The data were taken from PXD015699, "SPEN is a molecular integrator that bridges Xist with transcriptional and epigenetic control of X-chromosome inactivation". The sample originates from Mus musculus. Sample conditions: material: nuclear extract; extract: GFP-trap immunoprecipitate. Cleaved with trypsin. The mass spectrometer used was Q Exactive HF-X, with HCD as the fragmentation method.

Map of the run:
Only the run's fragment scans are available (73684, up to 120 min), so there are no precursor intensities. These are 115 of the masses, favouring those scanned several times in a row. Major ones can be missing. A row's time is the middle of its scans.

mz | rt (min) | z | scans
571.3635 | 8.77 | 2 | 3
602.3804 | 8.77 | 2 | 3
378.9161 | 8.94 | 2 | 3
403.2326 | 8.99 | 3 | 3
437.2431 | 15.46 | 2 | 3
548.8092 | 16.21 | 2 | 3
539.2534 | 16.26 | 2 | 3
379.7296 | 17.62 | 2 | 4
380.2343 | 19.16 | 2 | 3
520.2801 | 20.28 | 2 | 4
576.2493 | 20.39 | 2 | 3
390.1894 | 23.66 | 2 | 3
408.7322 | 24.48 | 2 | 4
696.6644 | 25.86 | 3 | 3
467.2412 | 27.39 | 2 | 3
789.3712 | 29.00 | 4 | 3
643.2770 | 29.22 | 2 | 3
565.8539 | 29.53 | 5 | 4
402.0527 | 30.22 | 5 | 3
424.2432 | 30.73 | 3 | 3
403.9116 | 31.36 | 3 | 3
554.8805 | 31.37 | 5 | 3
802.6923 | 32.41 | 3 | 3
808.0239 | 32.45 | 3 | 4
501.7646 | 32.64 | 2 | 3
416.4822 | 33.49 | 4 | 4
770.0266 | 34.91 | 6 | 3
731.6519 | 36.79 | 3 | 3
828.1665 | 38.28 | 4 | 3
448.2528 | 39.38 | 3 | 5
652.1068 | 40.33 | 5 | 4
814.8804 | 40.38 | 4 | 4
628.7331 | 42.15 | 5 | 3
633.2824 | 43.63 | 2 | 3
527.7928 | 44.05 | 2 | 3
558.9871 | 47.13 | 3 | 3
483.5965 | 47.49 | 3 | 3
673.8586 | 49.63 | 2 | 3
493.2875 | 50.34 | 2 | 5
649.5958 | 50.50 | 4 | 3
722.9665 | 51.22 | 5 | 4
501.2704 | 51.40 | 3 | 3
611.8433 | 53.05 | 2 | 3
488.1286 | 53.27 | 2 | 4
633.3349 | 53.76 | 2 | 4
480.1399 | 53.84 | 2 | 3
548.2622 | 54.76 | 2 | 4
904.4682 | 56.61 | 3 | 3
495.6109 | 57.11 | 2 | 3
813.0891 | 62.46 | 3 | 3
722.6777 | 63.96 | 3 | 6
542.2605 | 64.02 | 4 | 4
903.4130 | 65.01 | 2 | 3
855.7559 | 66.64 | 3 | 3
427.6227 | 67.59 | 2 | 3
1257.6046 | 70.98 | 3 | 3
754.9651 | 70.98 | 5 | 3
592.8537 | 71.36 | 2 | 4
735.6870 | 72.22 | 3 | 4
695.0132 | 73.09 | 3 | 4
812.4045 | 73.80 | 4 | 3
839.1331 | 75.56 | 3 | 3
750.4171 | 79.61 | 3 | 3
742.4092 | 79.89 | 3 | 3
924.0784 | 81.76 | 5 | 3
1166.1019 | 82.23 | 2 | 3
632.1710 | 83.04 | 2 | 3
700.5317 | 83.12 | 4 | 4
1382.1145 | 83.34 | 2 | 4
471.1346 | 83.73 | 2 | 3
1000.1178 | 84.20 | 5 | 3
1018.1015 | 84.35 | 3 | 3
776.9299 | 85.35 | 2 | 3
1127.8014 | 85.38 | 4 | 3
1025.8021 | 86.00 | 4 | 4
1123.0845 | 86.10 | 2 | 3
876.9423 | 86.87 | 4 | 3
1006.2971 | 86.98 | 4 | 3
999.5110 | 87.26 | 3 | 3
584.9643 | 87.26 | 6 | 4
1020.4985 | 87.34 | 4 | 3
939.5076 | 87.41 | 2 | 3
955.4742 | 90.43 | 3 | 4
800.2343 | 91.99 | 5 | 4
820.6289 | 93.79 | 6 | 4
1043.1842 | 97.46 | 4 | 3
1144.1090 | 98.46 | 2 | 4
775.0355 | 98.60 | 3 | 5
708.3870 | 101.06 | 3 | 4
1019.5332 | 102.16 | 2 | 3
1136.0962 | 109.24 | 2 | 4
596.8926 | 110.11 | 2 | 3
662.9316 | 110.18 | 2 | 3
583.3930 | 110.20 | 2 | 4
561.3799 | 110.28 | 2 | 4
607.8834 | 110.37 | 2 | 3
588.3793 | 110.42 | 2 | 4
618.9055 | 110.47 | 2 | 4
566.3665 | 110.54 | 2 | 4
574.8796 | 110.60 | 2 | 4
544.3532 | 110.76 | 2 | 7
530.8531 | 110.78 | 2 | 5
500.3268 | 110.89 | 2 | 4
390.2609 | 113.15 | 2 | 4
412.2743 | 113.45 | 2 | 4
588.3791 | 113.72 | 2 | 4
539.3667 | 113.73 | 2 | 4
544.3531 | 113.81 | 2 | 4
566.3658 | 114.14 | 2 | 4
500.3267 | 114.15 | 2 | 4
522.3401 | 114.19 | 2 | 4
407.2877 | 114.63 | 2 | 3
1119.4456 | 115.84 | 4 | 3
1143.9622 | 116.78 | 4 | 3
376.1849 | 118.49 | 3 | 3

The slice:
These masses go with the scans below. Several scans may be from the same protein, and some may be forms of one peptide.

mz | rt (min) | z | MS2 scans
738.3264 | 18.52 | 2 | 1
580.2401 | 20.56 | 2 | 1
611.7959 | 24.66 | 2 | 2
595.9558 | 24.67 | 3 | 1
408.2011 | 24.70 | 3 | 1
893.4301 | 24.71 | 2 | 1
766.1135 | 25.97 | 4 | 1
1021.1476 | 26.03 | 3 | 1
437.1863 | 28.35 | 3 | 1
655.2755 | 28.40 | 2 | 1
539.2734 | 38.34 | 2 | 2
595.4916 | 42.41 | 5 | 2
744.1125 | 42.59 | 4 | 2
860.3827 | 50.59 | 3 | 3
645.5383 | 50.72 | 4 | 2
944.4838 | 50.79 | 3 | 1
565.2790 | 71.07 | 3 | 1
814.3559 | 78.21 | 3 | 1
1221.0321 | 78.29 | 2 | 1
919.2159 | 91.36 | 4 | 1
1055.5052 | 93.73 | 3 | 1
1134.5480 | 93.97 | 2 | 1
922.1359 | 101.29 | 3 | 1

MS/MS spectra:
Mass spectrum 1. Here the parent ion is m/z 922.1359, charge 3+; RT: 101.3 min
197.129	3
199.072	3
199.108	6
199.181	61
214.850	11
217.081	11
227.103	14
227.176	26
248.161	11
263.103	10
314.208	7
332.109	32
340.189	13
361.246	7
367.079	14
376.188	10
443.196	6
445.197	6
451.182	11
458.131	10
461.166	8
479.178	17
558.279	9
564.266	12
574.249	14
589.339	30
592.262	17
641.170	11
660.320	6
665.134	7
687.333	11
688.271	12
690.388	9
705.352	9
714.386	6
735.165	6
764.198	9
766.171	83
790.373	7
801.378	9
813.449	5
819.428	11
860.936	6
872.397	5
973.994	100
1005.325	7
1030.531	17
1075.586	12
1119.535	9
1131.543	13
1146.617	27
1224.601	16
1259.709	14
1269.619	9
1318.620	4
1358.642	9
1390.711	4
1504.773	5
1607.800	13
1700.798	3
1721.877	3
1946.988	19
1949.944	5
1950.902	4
Assignment: LLSEDFLPEICNMIAQKETPMLTK (very high, 99%)
Marked peaks: 199.072 is internal-SE-H2O, 199.108 is internal-TP, 199.181 is a2, 217.081 is internal-SE, 227.103 is internal-PE, 227.176 is b2, 248.161 is y2, 263.103 is internal-DF, 314.208 is b3, 332.109 is internal-SED, 340.189 is internal-LPE, 361.246 is y3, 376.188 is internal-DFL, 443.196 is internal-PEIC, 445.197 is internal-LSED, 479.178 is internal-SEDF, 558.279 is b5, 589.339 is y5, 687.333 is b6-H2O, 690.388 is y6, 705.352 is b6, 819.428 is y7, 860.936 is y15²⁺, 973.994 is y17²⁺, 1030.531 is y18²⁺, 1075.586 is y9, 1146.617 is y10, 1259.709 is y11, 1269.619 is y22²⁺, 1607.800 is y14, 1946.988 is y17

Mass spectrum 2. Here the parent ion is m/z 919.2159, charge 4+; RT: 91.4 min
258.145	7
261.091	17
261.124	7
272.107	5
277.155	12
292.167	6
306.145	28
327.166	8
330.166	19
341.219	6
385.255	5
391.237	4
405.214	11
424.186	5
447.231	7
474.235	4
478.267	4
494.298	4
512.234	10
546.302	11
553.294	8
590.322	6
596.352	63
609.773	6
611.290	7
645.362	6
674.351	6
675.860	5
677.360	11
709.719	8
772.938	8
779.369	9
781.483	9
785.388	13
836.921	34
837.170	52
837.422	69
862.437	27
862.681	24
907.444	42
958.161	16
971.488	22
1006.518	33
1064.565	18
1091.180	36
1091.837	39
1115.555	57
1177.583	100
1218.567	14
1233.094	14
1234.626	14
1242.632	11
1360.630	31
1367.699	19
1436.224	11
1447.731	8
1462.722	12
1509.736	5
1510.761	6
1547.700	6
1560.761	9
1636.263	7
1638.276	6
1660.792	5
Assignment: DITPQTFHSYLEDIINYRWELEEGKPNPLR (high, 90%)
Marked peaks: 327.166 is internal-TPQ, 330.166 is b3, 341.219 is internal-IIN, 385.255 is y3, 391.237 is y7²⁺, 474.235 is internal-PQTF, 596.352 is y5, 611.290 is internal-PQTFH, 709.719 is y17³⁺, 781.483 is y7, 785.388 is b7-H2O, 836.921 is y27⁴⁺, 837.170 is y27⁴⁺+i, 837.422 is y27⁴⁺+2i, 1115.555 is y27³⁺, 1177.583 is y19-NH3²⁺, 1242.632 is y20²⁺, 1367.699 is y22²⁺, 1436.224 is y23²⁺, 1509.736 is y24²⁺, 1547.700 is b13, 1636.263 is b27-H2O²⁺, 1660.792 is b14

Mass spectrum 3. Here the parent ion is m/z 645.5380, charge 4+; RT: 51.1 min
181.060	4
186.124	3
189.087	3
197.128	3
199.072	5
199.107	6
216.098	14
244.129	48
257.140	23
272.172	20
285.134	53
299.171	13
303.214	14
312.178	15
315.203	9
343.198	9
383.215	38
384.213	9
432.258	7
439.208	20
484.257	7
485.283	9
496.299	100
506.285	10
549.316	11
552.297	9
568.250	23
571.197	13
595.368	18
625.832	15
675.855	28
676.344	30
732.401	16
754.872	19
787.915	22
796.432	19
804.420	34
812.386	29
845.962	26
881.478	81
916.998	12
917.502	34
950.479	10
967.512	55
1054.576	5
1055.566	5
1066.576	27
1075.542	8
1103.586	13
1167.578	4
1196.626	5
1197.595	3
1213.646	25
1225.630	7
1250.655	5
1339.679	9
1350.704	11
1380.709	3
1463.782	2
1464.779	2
Assignment: HFPGEDGDTDEEFWIKEDEKR (very high, 99%)
Marked peaks: 257.140 is a2, 285.134 is b2, 303.214 is y2, 432.258 is y3, 439.208 is b4, 552.297 is y8²⁺, 568.250 is b5, 571.197 is internal-PGEDGD, 625.832 is y9²⁺, 754.872 is y11²⁺, 804.420 is y6, 812.386 is y12²⁺, 917.502 is y7, 1103.586 is y8, 1250.655 is y9

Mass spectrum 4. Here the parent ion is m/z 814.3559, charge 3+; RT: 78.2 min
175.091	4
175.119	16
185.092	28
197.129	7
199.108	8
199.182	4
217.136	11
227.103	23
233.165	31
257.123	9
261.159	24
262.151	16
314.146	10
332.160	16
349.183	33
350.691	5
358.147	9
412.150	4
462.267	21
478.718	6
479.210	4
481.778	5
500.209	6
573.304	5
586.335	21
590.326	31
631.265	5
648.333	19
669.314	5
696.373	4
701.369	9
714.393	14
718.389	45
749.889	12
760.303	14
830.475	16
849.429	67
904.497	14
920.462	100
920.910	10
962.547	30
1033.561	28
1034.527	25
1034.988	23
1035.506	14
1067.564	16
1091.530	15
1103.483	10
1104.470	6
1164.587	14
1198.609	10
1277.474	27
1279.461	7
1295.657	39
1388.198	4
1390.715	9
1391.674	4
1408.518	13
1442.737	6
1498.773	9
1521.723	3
Assignment: GAQGGESMMDSPEMIAMQQLSSR (very high, 99%)
Marked peaks: 175.119 is y1, 185.092 is internal-SP, 199.108 is internal-PE-CO, 227.103 is internal-PE, 257.123 is b3, 262.151 is y2, 314.146 is b4, 332.160 is y3-NH3, 349.183 is y3, 350.691 is y6-H2O²⁺, 462.267 is y4, 500.209 is b6, 573.304 is y5-NH3, 590.326 is y5, 718.389 is y6, 849.429 is y7, 920.462 is y8, 1164.587 is y10, 1277.474 is b13, 1408.518 is b14
Likely co-fragmented peptide: HFTMNELTELYTFEPDLLDDPNSEKKK, 4+, precursor 814.39. Ions: 631.265 is b5, 760.303 is b6, 830.475 is y7, 1103.483 is b9, 1498.773 is y13

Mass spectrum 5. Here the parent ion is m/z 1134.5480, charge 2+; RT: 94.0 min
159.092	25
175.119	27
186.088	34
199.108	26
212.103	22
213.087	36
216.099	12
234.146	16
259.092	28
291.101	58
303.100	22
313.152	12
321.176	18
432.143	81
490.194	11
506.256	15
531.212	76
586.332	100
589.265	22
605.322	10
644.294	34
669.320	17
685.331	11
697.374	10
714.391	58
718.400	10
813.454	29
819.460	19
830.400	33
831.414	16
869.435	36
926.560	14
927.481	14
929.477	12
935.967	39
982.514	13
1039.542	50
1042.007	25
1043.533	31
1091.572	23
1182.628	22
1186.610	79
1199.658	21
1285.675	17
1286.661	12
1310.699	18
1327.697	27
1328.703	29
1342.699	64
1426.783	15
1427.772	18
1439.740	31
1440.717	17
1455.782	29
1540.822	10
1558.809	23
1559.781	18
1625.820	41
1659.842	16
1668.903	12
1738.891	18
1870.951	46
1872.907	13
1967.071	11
Assignment: ANPDPNTCLGVFGLSLYTTER (very high, 99%)
Marked peaks: 175.119 is y1, 186.088 is b2, 313.152 is internal-PNT, 506.256 is y4, 669.320 is y5, 869.435 is y7, 935.967 is y17²⁺, 982.514 is y8, 1039.542 is y9, 1042.007 is y19²⁺, 1186.610 is y10, 1285.675 is y11, 1342.699 is y12, 1455.782 is y13, 1659.842 is y15, 1870.951 is y17

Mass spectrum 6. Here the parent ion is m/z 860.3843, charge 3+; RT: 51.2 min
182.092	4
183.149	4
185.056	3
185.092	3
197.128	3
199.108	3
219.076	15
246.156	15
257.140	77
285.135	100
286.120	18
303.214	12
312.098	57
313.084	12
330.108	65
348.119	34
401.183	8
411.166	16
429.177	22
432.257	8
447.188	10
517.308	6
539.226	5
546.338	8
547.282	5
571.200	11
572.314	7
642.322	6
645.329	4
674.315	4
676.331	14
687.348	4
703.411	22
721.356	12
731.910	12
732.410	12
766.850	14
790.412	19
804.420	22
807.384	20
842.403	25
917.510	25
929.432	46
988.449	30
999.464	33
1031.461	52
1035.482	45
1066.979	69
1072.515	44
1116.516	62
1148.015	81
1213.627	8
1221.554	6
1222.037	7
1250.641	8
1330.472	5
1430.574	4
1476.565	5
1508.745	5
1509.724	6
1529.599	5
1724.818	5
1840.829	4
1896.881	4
The same neutral mass as scan 3, in a different charge state and at about the same time. Shared peaks include scan 3's b2, y2, y3, y6, y7 and y9.
Assignment: HFPGEDGDTDEEFWIKEDEKR (very high, 99%)
Marked peaks: 257.140 is a2, 285.135 is b2, 303.214 is y2, 432.257 is y3, 547.282 is y4, 571.200 is internal-PGEDGD, 676.331 is y5, 804.420 is y6, 917.510 is y7, 1148.015 is y19²⁺, 1221.554 is y20²⁺, 1250.641 is y9, 1476.565 is b13, 1508.745 is y11, 1724.818 is y13, 1896.881 is y15

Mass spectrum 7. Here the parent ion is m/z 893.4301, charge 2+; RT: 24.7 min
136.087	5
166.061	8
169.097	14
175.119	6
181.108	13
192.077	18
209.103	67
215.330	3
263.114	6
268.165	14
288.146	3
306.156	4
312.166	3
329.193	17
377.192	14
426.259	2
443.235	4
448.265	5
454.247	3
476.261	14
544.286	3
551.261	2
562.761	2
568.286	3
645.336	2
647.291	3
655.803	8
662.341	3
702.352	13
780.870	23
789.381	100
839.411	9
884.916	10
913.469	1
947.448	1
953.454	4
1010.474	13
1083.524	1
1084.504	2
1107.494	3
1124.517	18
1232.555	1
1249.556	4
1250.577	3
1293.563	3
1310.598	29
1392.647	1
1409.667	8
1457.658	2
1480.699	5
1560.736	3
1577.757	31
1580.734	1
Assignment: AHPAVWNGNHGTTNPGR (very high, 99%)
Marked peaks: 169.097 is internal-PA, 175.119 is y1, 181.108 is a2, 209.103 is b2, 268.165 is internal-PAV, 288.146 is b3-H2O, 306.156 is b3, 312.166 is y3-NH3, 329.193 is y3, 377.192 is b4, 443.235 is y4, 448.265 is a5, 454.247 is internal-PAVW, 476.261 is b5, 544.286 is y5, 562.761 is y11²⁺, 568.286 is internal-PAVWN, 645.336 is y6, 647.291 is y12-NH3²⁺, 655.803 is y12²⁺, 662.341 is b6, 702.352 is y7, 780.870 is y15-NH3²⁺, 789.381 is y15²⁺, 839.411 is y8, 884.916 is prec-NH3²⁺, 947.448 is b9, 953.454 is y9, 1010.474 is y10, 1084.504 is b10, 1107.494 is y11-NH3, 1124.517 is y11, 1293.563 is y12-NH3, 1310.598 is y12, 1392.647 is y13-NH3, 1409.667 is y13, 1457.658 is b14, 1480.699 is y14, 1560.736 is y15-NH3, 1577.757 is y15

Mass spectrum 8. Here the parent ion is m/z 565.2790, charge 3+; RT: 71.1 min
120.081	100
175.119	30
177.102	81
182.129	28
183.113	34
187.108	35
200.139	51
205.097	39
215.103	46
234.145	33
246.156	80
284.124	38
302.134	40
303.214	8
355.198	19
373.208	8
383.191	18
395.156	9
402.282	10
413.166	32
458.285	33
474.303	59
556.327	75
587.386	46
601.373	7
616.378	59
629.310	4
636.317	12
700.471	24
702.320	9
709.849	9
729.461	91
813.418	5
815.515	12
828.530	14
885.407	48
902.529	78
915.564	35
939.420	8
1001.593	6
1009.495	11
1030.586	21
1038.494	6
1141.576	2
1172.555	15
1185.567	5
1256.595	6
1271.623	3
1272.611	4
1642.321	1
Assignment: GFAFVYFERIDDSK (high, 90%)
Marked peaks: 120.081 is imm(F), 177.102 is a2, 205.097 is b2, 234.145 is y2, 636.317 is y10²⁺, 709.849 is y11²⁺, 1009.495 is y8, 1172.555 is y9, 1271.623 is y10
Likely co-fragmented peptide: QVSDLISVLR, 2+, precursor 565.33. Ions: 175.119 is y1, 474.303 is y4, 587.386 is y5, 700.471 is y6, 902.529 is y8, 1001.593 is y9

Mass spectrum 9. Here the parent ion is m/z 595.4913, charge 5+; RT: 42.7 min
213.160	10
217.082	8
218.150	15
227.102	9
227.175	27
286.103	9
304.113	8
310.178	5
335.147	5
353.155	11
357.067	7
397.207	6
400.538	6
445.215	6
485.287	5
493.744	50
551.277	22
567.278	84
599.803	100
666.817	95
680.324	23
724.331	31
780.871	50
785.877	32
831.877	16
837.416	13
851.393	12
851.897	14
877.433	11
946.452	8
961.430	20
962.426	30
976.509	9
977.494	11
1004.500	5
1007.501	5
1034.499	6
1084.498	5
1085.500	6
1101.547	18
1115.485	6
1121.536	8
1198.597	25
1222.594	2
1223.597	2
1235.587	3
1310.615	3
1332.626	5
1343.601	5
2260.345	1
Assignment: HGGTPARPPDFPESSEIPPGHIYHSYK (high, 90%)
Marked peaks: 217.082 is internal-ES, 227.102 is internal-PE, 286.103 is internal-ESS-H2O, 304.113 is internal-ESS, 310.178 is y2, 335.147 is b4-H2O, 353.155 is b4, 397.207 is y3, 493.744 is b10²⁺, 551.277 is y9²⁺, 567.278 is b11²⁺, 599.803 is y10²⁺, 680.324 is b13²⁺, 831.877 is b16²⁺, 1004.500 is y8, 1101.547 is y9, 1198.597 is y10, 1332.626 is b25²⁺

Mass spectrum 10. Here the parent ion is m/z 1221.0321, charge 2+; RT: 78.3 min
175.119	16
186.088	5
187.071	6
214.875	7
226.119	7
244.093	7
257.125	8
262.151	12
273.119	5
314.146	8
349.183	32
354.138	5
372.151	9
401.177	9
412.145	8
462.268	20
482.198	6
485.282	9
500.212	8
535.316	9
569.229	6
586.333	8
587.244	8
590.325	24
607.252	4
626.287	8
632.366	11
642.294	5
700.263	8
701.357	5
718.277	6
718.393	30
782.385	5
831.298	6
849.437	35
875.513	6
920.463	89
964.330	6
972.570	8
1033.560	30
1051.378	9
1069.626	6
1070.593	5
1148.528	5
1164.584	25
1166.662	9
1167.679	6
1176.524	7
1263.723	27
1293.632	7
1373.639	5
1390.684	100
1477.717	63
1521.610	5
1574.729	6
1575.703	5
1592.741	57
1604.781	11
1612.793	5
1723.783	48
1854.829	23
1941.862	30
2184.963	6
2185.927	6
Same neutral mass as scan 4, at another charge and at about the same time. Shared peaks include scan 4's y2, y3, y4, y5, y6, y7, y8 and y10.
Assignment: GAQGGESMMDSPEMIAMQQLSSR (very high, 99%)
Marked peaks: 175.119 is y1, 186.088 is internal-QG, 187.071 is internal-GE, 244.093 is internal-GGE, 257.125 is b3, 262.151 is y2, 314.146 is b4, 349.183 is y3, 354.138 is b5-NH3, 372.151 is internal-QGGE, 462.268 is y4, 482.198 is b6-H2O, 500.212 is b6, 569.229 is b7-H2O, 587.244 is b7, 590.325 is y5, 701.357 is y6-NH3, 718.277 is b8, 718.393 is y6, 849.437 is y7, 920.463 is y8, 1033.560 is y9, 1051.378 is b11, 1164.584 is y10, 1293.632 is y11, 1390.684 is y12, 1477.717 is y13, 1521.610 is b15, 1574.729 is y14-H2O, 1575.703 is y14-NH3, 1592.741 is y14, 1723.783 is y15, 1854.829 is y16, 1941.862 is y17, 2184.963 is y20

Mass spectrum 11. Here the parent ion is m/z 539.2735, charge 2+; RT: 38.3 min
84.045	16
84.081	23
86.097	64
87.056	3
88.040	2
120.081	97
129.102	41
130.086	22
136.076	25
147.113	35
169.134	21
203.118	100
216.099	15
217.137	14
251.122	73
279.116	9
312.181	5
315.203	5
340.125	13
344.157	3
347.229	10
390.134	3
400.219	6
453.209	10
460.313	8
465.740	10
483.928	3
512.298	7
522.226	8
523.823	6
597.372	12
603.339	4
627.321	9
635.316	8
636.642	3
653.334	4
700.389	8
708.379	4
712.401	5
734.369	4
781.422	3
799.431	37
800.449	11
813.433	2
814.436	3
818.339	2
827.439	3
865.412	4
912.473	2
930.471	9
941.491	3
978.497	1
Assignment: FMSDHLSIK (very high, 99%)
Marked peaks: 84.081 is imm(K-NH3), 86.097 is imm(L/I), 88.040 is imm(D), 120.081 is imm(F), 129.102 is y1-H2O, 130.086 is y1-NH3, 147.113 is y1, 251.122 is a2, 279.116 is b2, 340.125 is internal-SDH, 347.229 is y3, 400.219 is y7²⁺, 453.209 is internal-SDHL, 460.313 is y4, 465.740 is y8²⁺, 597.372 is y5, 712.401 is y6, 781.422 is y7-H2O, 799.431 is y7, 930.471 is y8

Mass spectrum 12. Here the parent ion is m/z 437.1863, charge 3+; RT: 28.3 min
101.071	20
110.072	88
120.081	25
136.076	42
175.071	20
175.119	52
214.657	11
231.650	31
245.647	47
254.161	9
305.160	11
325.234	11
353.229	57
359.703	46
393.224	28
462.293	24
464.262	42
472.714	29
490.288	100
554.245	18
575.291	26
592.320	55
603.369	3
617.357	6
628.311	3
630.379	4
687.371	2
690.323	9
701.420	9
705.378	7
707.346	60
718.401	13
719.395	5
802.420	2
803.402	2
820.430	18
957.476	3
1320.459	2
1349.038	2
Assignment: DSYYDRGYDR (high, 90%)
Marked peaks: 136.076 is imm(Y), 175.071 is a2, 175.119 is y1, 472.714 is y7²⁺, 554.245 is y8²⁺
Likely co-fragmented peptide: RPVHLDQAAFR, 3+, precursor 437.24. Ions: 254.161 is b2, 353.229 is b3, 393.224 is y3, 464.262 is y4, 490.288 is b4, 592.320 is y5, 603.369 is b5, 707.346 is y6, 718.401 is b6, 820.430 is y7

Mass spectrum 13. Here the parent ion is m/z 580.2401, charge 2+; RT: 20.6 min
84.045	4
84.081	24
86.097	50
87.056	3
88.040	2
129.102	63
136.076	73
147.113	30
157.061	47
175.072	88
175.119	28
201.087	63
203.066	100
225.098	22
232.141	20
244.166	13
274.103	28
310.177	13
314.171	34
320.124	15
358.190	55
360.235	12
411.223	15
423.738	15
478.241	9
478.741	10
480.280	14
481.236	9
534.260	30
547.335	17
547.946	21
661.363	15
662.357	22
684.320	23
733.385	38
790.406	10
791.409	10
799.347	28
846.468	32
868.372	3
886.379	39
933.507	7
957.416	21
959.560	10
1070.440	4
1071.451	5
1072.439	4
Assignment: SDASDSADTYK (very high, 99%)
Marked peaks: 84.081 is imm(K-NH3), 88.040 is imm(D), 129.102 is y1-H2O, 136.076 is imm(Y), 147.113 is y1, 175.072 is a2, 203.066 is b2, 274.103 is b3, 310.177 is y2, 411.223 is y3, 684.320 is y6, 799.347 is y7, 868.372 is y8-H2O, 886.379 is y8, 957.416 is y9, 1072.439 is y10

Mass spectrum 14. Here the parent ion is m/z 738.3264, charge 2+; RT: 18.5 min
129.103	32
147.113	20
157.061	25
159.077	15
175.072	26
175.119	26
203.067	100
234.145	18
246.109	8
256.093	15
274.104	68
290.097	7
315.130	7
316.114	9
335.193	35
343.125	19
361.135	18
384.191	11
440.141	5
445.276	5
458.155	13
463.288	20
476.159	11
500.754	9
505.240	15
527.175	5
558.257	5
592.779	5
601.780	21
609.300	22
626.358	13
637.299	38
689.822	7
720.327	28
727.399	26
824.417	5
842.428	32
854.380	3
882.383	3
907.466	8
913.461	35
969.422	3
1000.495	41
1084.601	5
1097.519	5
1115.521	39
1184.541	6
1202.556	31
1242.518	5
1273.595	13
Compared with scan 13, the neutral mass is about 316.17 Da heavier. Recurring here: that scan's b2, b3 and y1. Shifted by that mass: that scan's y2 to 626.358 (y5 here), y3 to 727.399 (y6 here), y6 to 1000.495 (y9 here), y7 to 1115.521 (y10 here), y8 to 1202.556 (y11 here).
Assignment: SDASDSADTYKTSK (very high, 99%)
Marked peaks: 129.103 is y1-H2O, 147.113 is y1, 159.077 is internal-AS, 175.072 is a2, 203.067 is b2, 234.145 is y2, 246.109 is a3, 256.093 is b3-H2O, 274.104 is b3, 290.097 is internal-SDS, 335.193 is y3, 343.125 is b4-H2O, 361.135 is b4, 445.276 is y4-H2O, 458.155 is b5-H2O, 463.288 is y4, 476.159 is b5, 500.754 is y9²⁺, 592.779 is y11-H2O²⁺, 601.780 is y11²⁺, 626.358 is y5, 637.299 is y12²⁺, 727.399 is y6, 824.417 is y7-H2O, 842.428 is y7, 913.461 is y8, 1000.495 is y9, 1097.519 is y10-H2O, 1115.521 is y10, 1184.541 is y11-H2O, 1202.556 is y11, 1242.518 is b12, 1273.595 is y12

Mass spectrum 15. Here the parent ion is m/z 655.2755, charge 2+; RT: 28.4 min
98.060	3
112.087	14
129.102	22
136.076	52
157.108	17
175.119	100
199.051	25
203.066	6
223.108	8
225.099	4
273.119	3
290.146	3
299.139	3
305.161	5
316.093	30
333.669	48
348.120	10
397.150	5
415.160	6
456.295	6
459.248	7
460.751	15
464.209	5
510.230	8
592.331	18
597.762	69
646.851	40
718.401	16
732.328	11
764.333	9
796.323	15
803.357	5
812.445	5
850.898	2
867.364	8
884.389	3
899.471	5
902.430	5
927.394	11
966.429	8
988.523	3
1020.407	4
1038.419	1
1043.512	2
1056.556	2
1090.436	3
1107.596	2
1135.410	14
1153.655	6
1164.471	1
Assignment: DSYYDRGYDR (very high, 99%)
Marked peaks: 112.087 is imm(R-NH3), 136.076 is imm(Y), 157.108 is y1-H2O, 175.119 is y1, 203.066 is b2, 273.119 is y2-NH3, 290.146 is y2, 333.669 is y5²⁺, 348.120 is b3-H2O, 510.230 is y4, 597.762 is y9²⁺, 764.333 is y6-NH3, 927.394 is y7-NH3, 1020.407 is b8

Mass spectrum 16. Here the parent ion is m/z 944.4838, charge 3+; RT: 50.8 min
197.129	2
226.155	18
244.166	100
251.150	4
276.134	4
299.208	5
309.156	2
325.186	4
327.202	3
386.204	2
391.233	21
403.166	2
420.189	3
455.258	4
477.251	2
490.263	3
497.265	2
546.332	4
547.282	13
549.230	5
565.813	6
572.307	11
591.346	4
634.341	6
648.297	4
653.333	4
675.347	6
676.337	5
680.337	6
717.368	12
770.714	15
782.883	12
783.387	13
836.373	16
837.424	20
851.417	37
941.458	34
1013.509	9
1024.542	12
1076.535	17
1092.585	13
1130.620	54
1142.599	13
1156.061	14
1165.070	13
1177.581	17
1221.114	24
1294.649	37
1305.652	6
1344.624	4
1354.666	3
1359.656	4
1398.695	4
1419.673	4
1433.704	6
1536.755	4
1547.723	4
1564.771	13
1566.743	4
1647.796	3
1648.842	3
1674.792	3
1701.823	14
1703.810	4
Assignment: GSFQEVHRPPGLQMHPVQSQSLFPK (very high, 99%)
Marked peaks: 197.129 is internal-PV, 226.155 is y2-H2O, 244.166 is y2, 276.134 is internal-FQ, 325.186 is internal-PVQ, 391.233 is y3, 403.166 is b4-NH3, 420.189 is b4, 549.230 is b5, 565.813 is y10²⁺, 591.346 is y5, 634.341 is y11²⁺, 648.297 is b6, 653.333 is b12²⁺, 717.368 is b13²⁺, 782.883 is b14²⁺, 783.387 is b14²⁺+i, 851.417 is b15²⁺, 941.458 is b8, 1013.509 is b18²⁺, 1092.585 is y19²⁺, 1130.620 is y10, 1156.061 is b21-NH3²⁺, 1221.114 is b22²⁺, 1294.649 is b23²⁺, 1305.652 is b12, 1433.704 is b13, 1547.723 is b14-NH3, 1564.771 is b14, 1701.823 is b15

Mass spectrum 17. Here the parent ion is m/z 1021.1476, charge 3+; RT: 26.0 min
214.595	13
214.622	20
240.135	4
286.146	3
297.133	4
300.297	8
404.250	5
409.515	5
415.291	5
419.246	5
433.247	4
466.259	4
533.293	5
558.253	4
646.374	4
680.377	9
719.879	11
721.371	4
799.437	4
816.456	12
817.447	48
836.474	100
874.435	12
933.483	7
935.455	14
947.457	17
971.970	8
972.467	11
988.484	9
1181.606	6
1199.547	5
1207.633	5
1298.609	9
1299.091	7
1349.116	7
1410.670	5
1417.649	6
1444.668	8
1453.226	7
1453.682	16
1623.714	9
Assignment: RAHTPTPGIYMGRPTHSGGGGGGGGGGGGGGGGGGR (low, 60%)
Marked peaks: 466.259 is b4, 719.879 is b13²⁺, 1199.547 is y30²⁺, 1207.633 is b11-H2O, 1298.609 is y32²⁺, 1349.116 is y33²⁺, 1417.649 is y34²⁺, 1444.668 is y35-NH3²⁺, 1623.714 is y23

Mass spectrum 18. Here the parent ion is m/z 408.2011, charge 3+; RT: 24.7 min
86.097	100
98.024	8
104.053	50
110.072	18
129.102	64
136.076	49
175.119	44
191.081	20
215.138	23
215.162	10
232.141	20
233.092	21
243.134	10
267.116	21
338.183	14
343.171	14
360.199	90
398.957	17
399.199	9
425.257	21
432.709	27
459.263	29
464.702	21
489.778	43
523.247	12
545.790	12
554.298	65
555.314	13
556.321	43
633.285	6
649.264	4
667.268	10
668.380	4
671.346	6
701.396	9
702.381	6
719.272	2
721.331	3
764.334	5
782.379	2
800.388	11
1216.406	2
Assignment: MYKEDPVQGR (very high, 99%)
Marked peaks: 104.053 is imm(M), 136.076 is imm(Y), 175.119 is y1, 232.141 is y2, 267.116 is a2, 343.171 is y3-NH3, 360.199 is y3, 459.263 is y4, 556.321 is y5, 649.264 is b5-H2O, 667.268 is b5, 671.346 is y6, 764.334 is b6, 782.379 is y7-H2O, 800.388 is y7

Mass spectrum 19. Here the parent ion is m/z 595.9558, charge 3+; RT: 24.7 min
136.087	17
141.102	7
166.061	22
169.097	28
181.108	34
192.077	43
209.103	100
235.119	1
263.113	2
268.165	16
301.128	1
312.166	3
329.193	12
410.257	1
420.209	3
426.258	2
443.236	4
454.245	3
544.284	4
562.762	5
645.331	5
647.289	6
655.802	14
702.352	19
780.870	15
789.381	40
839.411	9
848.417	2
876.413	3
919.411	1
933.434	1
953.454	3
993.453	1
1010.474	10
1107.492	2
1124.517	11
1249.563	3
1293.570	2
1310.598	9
The same neutral mass as scan 7, in a different charge state and at about the same time. Shared peaks include that scan's y8, y9, y10, y11, y11²⁺, y12, y12²⁺ and y15²⁺.
Assignment: AHPAVWNGNHGTTNPGR (very high, 99%)
Marked peaks: 141.102 is internal-PA-CO, 169.097 is internal-PA, 181.108 is a2, 209.103 is b2, 235.119 is internal-HP, 268.165 is internal-PAV, 301.128 is internal-WN, 312.166 is y3-NH3, 329.193 is y3, 420.209 is y8²⁺, 443.236 is y4, 454.245 is internal-PAVW, 544.284 is y5, 562.762 is y11²⁺, 645.331 is y6, 647.289 is y12-NH3²⁺, 655.802 is y12²⁺, 702.352 is y7, 780.870 is y15-NH3²⁺, 789.381 is y15²⁺, 839.411 is y8, 953.454 is y9, 993.453 is y10-NH3, 1010.474 is y10, 1107.492 is y11-NH3, 1124.517 is y11, 1293.570 is y12-NH3, 1310.598 is y12

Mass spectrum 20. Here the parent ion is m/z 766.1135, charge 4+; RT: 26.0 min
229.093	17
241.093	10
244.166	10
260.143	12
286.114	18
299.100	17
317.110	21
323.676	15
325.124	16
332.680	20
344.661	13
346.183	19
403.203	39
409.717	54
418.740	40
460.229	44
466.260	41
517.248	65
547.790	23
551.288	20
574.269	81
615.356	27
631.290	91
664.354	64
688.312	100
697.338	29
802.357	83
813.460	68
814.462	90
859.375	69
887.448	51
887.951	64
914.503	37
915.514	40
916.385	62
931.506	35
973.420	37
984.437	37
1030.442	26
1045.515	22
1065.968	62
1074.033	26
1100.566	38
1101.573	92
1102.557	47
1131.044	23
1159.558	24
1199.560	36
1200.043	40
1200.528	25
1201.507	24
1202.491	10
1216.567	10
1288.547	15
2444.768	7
Assignment: RAHTPTPGIYMGRPTHSGGGGGGGGGGGGGGGGGGR (very high, 99%)
Marked peaks: 229.093 is internal-GGGG, 323.676 is b6-H2O²⁺, 332.680 is b6²⁺, 344.661 is y10²⁺, 346.183 is y4, 403.203 is y5, 409.717 is b8²⁺, 460.229 is y6, 466.260 is b4, 517.248 is y7, 547.790 is b10²⁺, 574.269 is y8, 631.290 is y9, 664.354 is b6, 688.312 is y10, 802.357 is y12, 859.375 is y13, 887.448 is b16²⁺, 887.951 is b16²⁺+i, 916.385 is y14, 931.506 is b9, 973.420 is y15, 984.437 is y26²⁺, 1030.442 is y16, 1065.968 is y27²⁺, 1199.560 is y30²⁺, 1201.507 is y19, 1288.547 is y20

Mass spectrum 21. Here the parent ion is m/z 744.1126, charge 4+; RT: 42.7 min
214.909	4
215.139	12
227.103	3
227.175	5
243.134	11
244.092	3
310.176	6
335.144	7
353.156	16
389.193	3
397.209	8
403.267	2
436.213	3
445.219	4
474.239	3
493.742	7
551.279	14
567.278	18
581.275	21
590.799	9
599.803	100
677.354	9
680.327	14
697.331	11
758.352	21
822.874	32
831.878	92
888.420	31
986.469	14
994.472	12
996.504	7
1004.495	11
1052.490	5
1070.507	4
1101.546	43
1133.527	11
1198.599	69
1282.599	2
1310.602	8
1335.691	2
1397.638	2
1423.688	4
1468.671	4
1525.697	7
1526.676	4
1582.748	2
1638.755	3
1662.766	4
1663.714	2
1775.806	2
The same neutral mass as scan 9, at another charge and at about the same time. The peaks in common include that scan's b16²⁺, y2, y3, y8, y9, y9²⁺, y10 and y10²⁺.
Assignment: HGGTPARPPDFPESSEIPPGHIYHSYK (very high, 99%)
Marked peaks: 215.139 is internal-EI-CO, 227.103 is internal-PE, 243.134 is internal-EI, 310.176 is y2, 335.144 is b4-H2O, 353.156 is b4, 389.193 is internal-PPGH, 397.209 is y3, 474.239 is y7²⁺, 493.742 is b10²⁺, 551.279 is y9²⁺, 567.278 is b11²⁺, 590.799 is y10-H2O²⁺, 599.803 is y10²⁺, 677.354 is b7, 680.327 is b13²⁺, 697.331 is y5, 758.352 is b15-H2O²⁺, 822.874 is b16-H2O²⁺, 831.878 is b16²⁺, 888.420 is b17²⁺, 986.469 is b10, 994.472 is y17²⁺, 1004.495 is y8, 1101.546 is y9, 1198.599 is y10, 1423.688 is y12-NH3

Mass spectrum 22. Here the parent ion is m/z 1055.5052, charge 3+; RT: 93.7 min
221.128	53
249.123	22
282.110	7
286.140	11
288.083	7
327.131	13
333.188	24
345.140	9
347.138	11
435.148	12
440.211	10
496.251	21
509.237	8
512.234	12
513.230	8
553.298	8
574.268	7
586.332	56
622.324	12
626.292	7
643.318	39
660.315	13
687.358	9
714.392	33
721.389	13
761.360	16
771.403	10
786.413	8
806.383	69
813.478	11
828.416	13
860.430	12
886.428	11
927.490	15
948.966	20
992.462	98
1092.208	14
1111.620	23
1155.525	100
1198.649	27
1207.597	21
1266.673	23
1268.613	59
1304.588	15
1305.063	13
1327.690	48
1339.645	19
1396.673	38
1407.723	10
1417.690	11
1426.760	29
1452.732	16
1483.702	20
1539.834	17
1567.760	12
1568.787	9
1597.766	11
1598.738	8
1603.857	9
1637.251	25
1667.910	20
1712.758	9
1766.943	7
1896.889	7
Assignment: GLDADSLRVEPLGEDNSGALYWYFYGTR (very high, 99%)
Marked peaks: 286.140 is b3, 333.188 is y3, 496.251 is y4, 512.234 is internal-PLGED, 626.292 is y5-NH3, 643.318 is y5, 806.383 is y6, 828.416 is b8, 927.490 is b9, 992.462 is y7, 1155.525 is y8, 1266.673 is b12, 1268.613 is y9, 1339.645 is y10, 1396.673 is y11, 1452.732 is b14, 1483.702 is y12, 1567.760 is b15, 1712.758 is y14, 1896.889 is b19

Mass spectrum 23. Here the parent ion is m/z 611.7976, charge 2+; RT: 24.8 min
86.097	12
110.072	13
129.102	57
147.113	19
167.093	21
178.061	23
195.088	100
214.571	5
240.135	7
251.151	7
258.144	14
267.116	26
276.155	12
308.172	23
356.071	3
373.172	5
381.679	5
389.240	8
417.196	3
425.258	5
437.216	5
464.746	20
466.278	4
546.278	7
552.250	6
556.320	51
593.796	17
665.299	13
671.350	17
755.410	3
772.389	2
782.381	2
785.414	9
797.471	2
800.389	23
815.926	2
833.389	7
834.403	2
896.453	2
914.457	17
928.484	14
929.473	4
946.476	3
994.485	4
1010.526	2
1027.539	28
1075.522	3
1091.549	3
Same neutral mass as scan 18, in a different charge state and at about the same time. The peaks in common include scan 18's y5, y6 and y7.
Assignment: MYKEDPVQGR (very high, 99%)
Marked peaks: 267.116 is a2, 373.172 is internal-KED, 464.746 is y8²⁺, 546.278 is y9²⁺, 552.250 is b4, 556.320 is y5, 671.350 is y6, 782.381 is y7-H2O, 800.389 is y7, 928.484 is y8, 1091.549 is y9

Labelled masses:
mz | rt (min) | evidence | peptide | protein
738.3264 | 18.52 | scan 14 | SDASDSADTYKTSK | Cecr2
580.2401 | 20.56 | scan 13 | SDASDSADTYK | Cecr2
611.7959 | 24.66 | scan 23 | MYKEDPVQGR | Cecr2
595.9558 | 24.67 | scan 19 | AHPAVWNGNHGTTNPGR | Cecr2
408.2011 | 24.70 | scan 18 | MYKEDPVQGR | Cecr2
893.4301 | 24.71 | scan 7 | AHPAVWNGNHGTTNPGR | Cecr2
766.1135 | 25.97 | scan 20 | RAHTPTPGIYMGRPTHSGGGGGGGGGGGGGGGGGGR | a variant or close relative of Tra2a
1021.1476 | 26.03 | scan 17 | RAHTPTPGIYMGRPTHSGGGGGGGGGGGGGGGGGGR (uncertain) | a variant or close relative of Tra2a, if the peptide is right
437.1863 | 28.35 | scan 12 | DSYYDRGYDR | Tra2a
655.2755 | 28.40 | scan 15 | DSYYDRGYDR | Tra2a
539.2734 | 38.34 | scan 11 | FMSDHLSIK | Cecr2
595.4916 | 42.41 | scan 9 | HGGTPARPPDFPESSEIPPGHIYHSYK | Cecr2
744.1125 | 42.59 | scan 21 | HGGTPARPPDFPESSEIPPGHIYHSYK | Cecr2
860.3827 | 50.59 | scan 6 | HFPGEDGDTDEEFWIKEDEKR | Cecr2
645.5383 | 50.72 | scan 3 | HFPGEDGDTDEEFWIKEDEKR | Cecr2
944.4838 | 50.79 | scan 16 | GSFQEVHRPPGLQMHPVQSQSLFPK | Cecr2
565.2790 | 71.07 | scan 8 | GFAFVYFERIDDSK | Tra2a
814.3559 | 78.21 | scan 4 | GAQGGESMMDSPEMIAMQQLSSR | Cecr2
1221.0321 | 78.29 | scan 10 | GAQGGESMMDSPEMIAMQQLSSR | Cecr2
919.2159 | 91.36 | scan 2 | DITPQTFHSYLEDIINYRWELEEGKPNPLR | Cecr2
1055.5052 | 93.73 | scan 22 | GLDADSLRVEPLGEDNSGALYWYFYGTR | Cecr2
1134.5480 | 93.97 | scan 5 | ANPDPNTCLGVFGLSLYTTER | Tra2a
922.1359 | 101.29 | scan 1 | LLSEDFLPEICNMIAQKETPMLTK | a variant or close relative of Cecr2

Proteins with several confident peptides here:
- Scans 1, 2, 3, 4, 6, 7, 9, 10, 11, 13, 14, 16, 18, 19, 21, 22 and 23: 12 peptides of Chromatin remodeling regulator CECR2 (Cecr2, E9Q2Z1) or of its close relatives.
- Scans 5, 8, 12, 15 and 20: 4 peptides of Transformer-2 protein homolog alpha (Tra2a, Q6PFR5) or of its close relatives. Scan 17 may belong here too.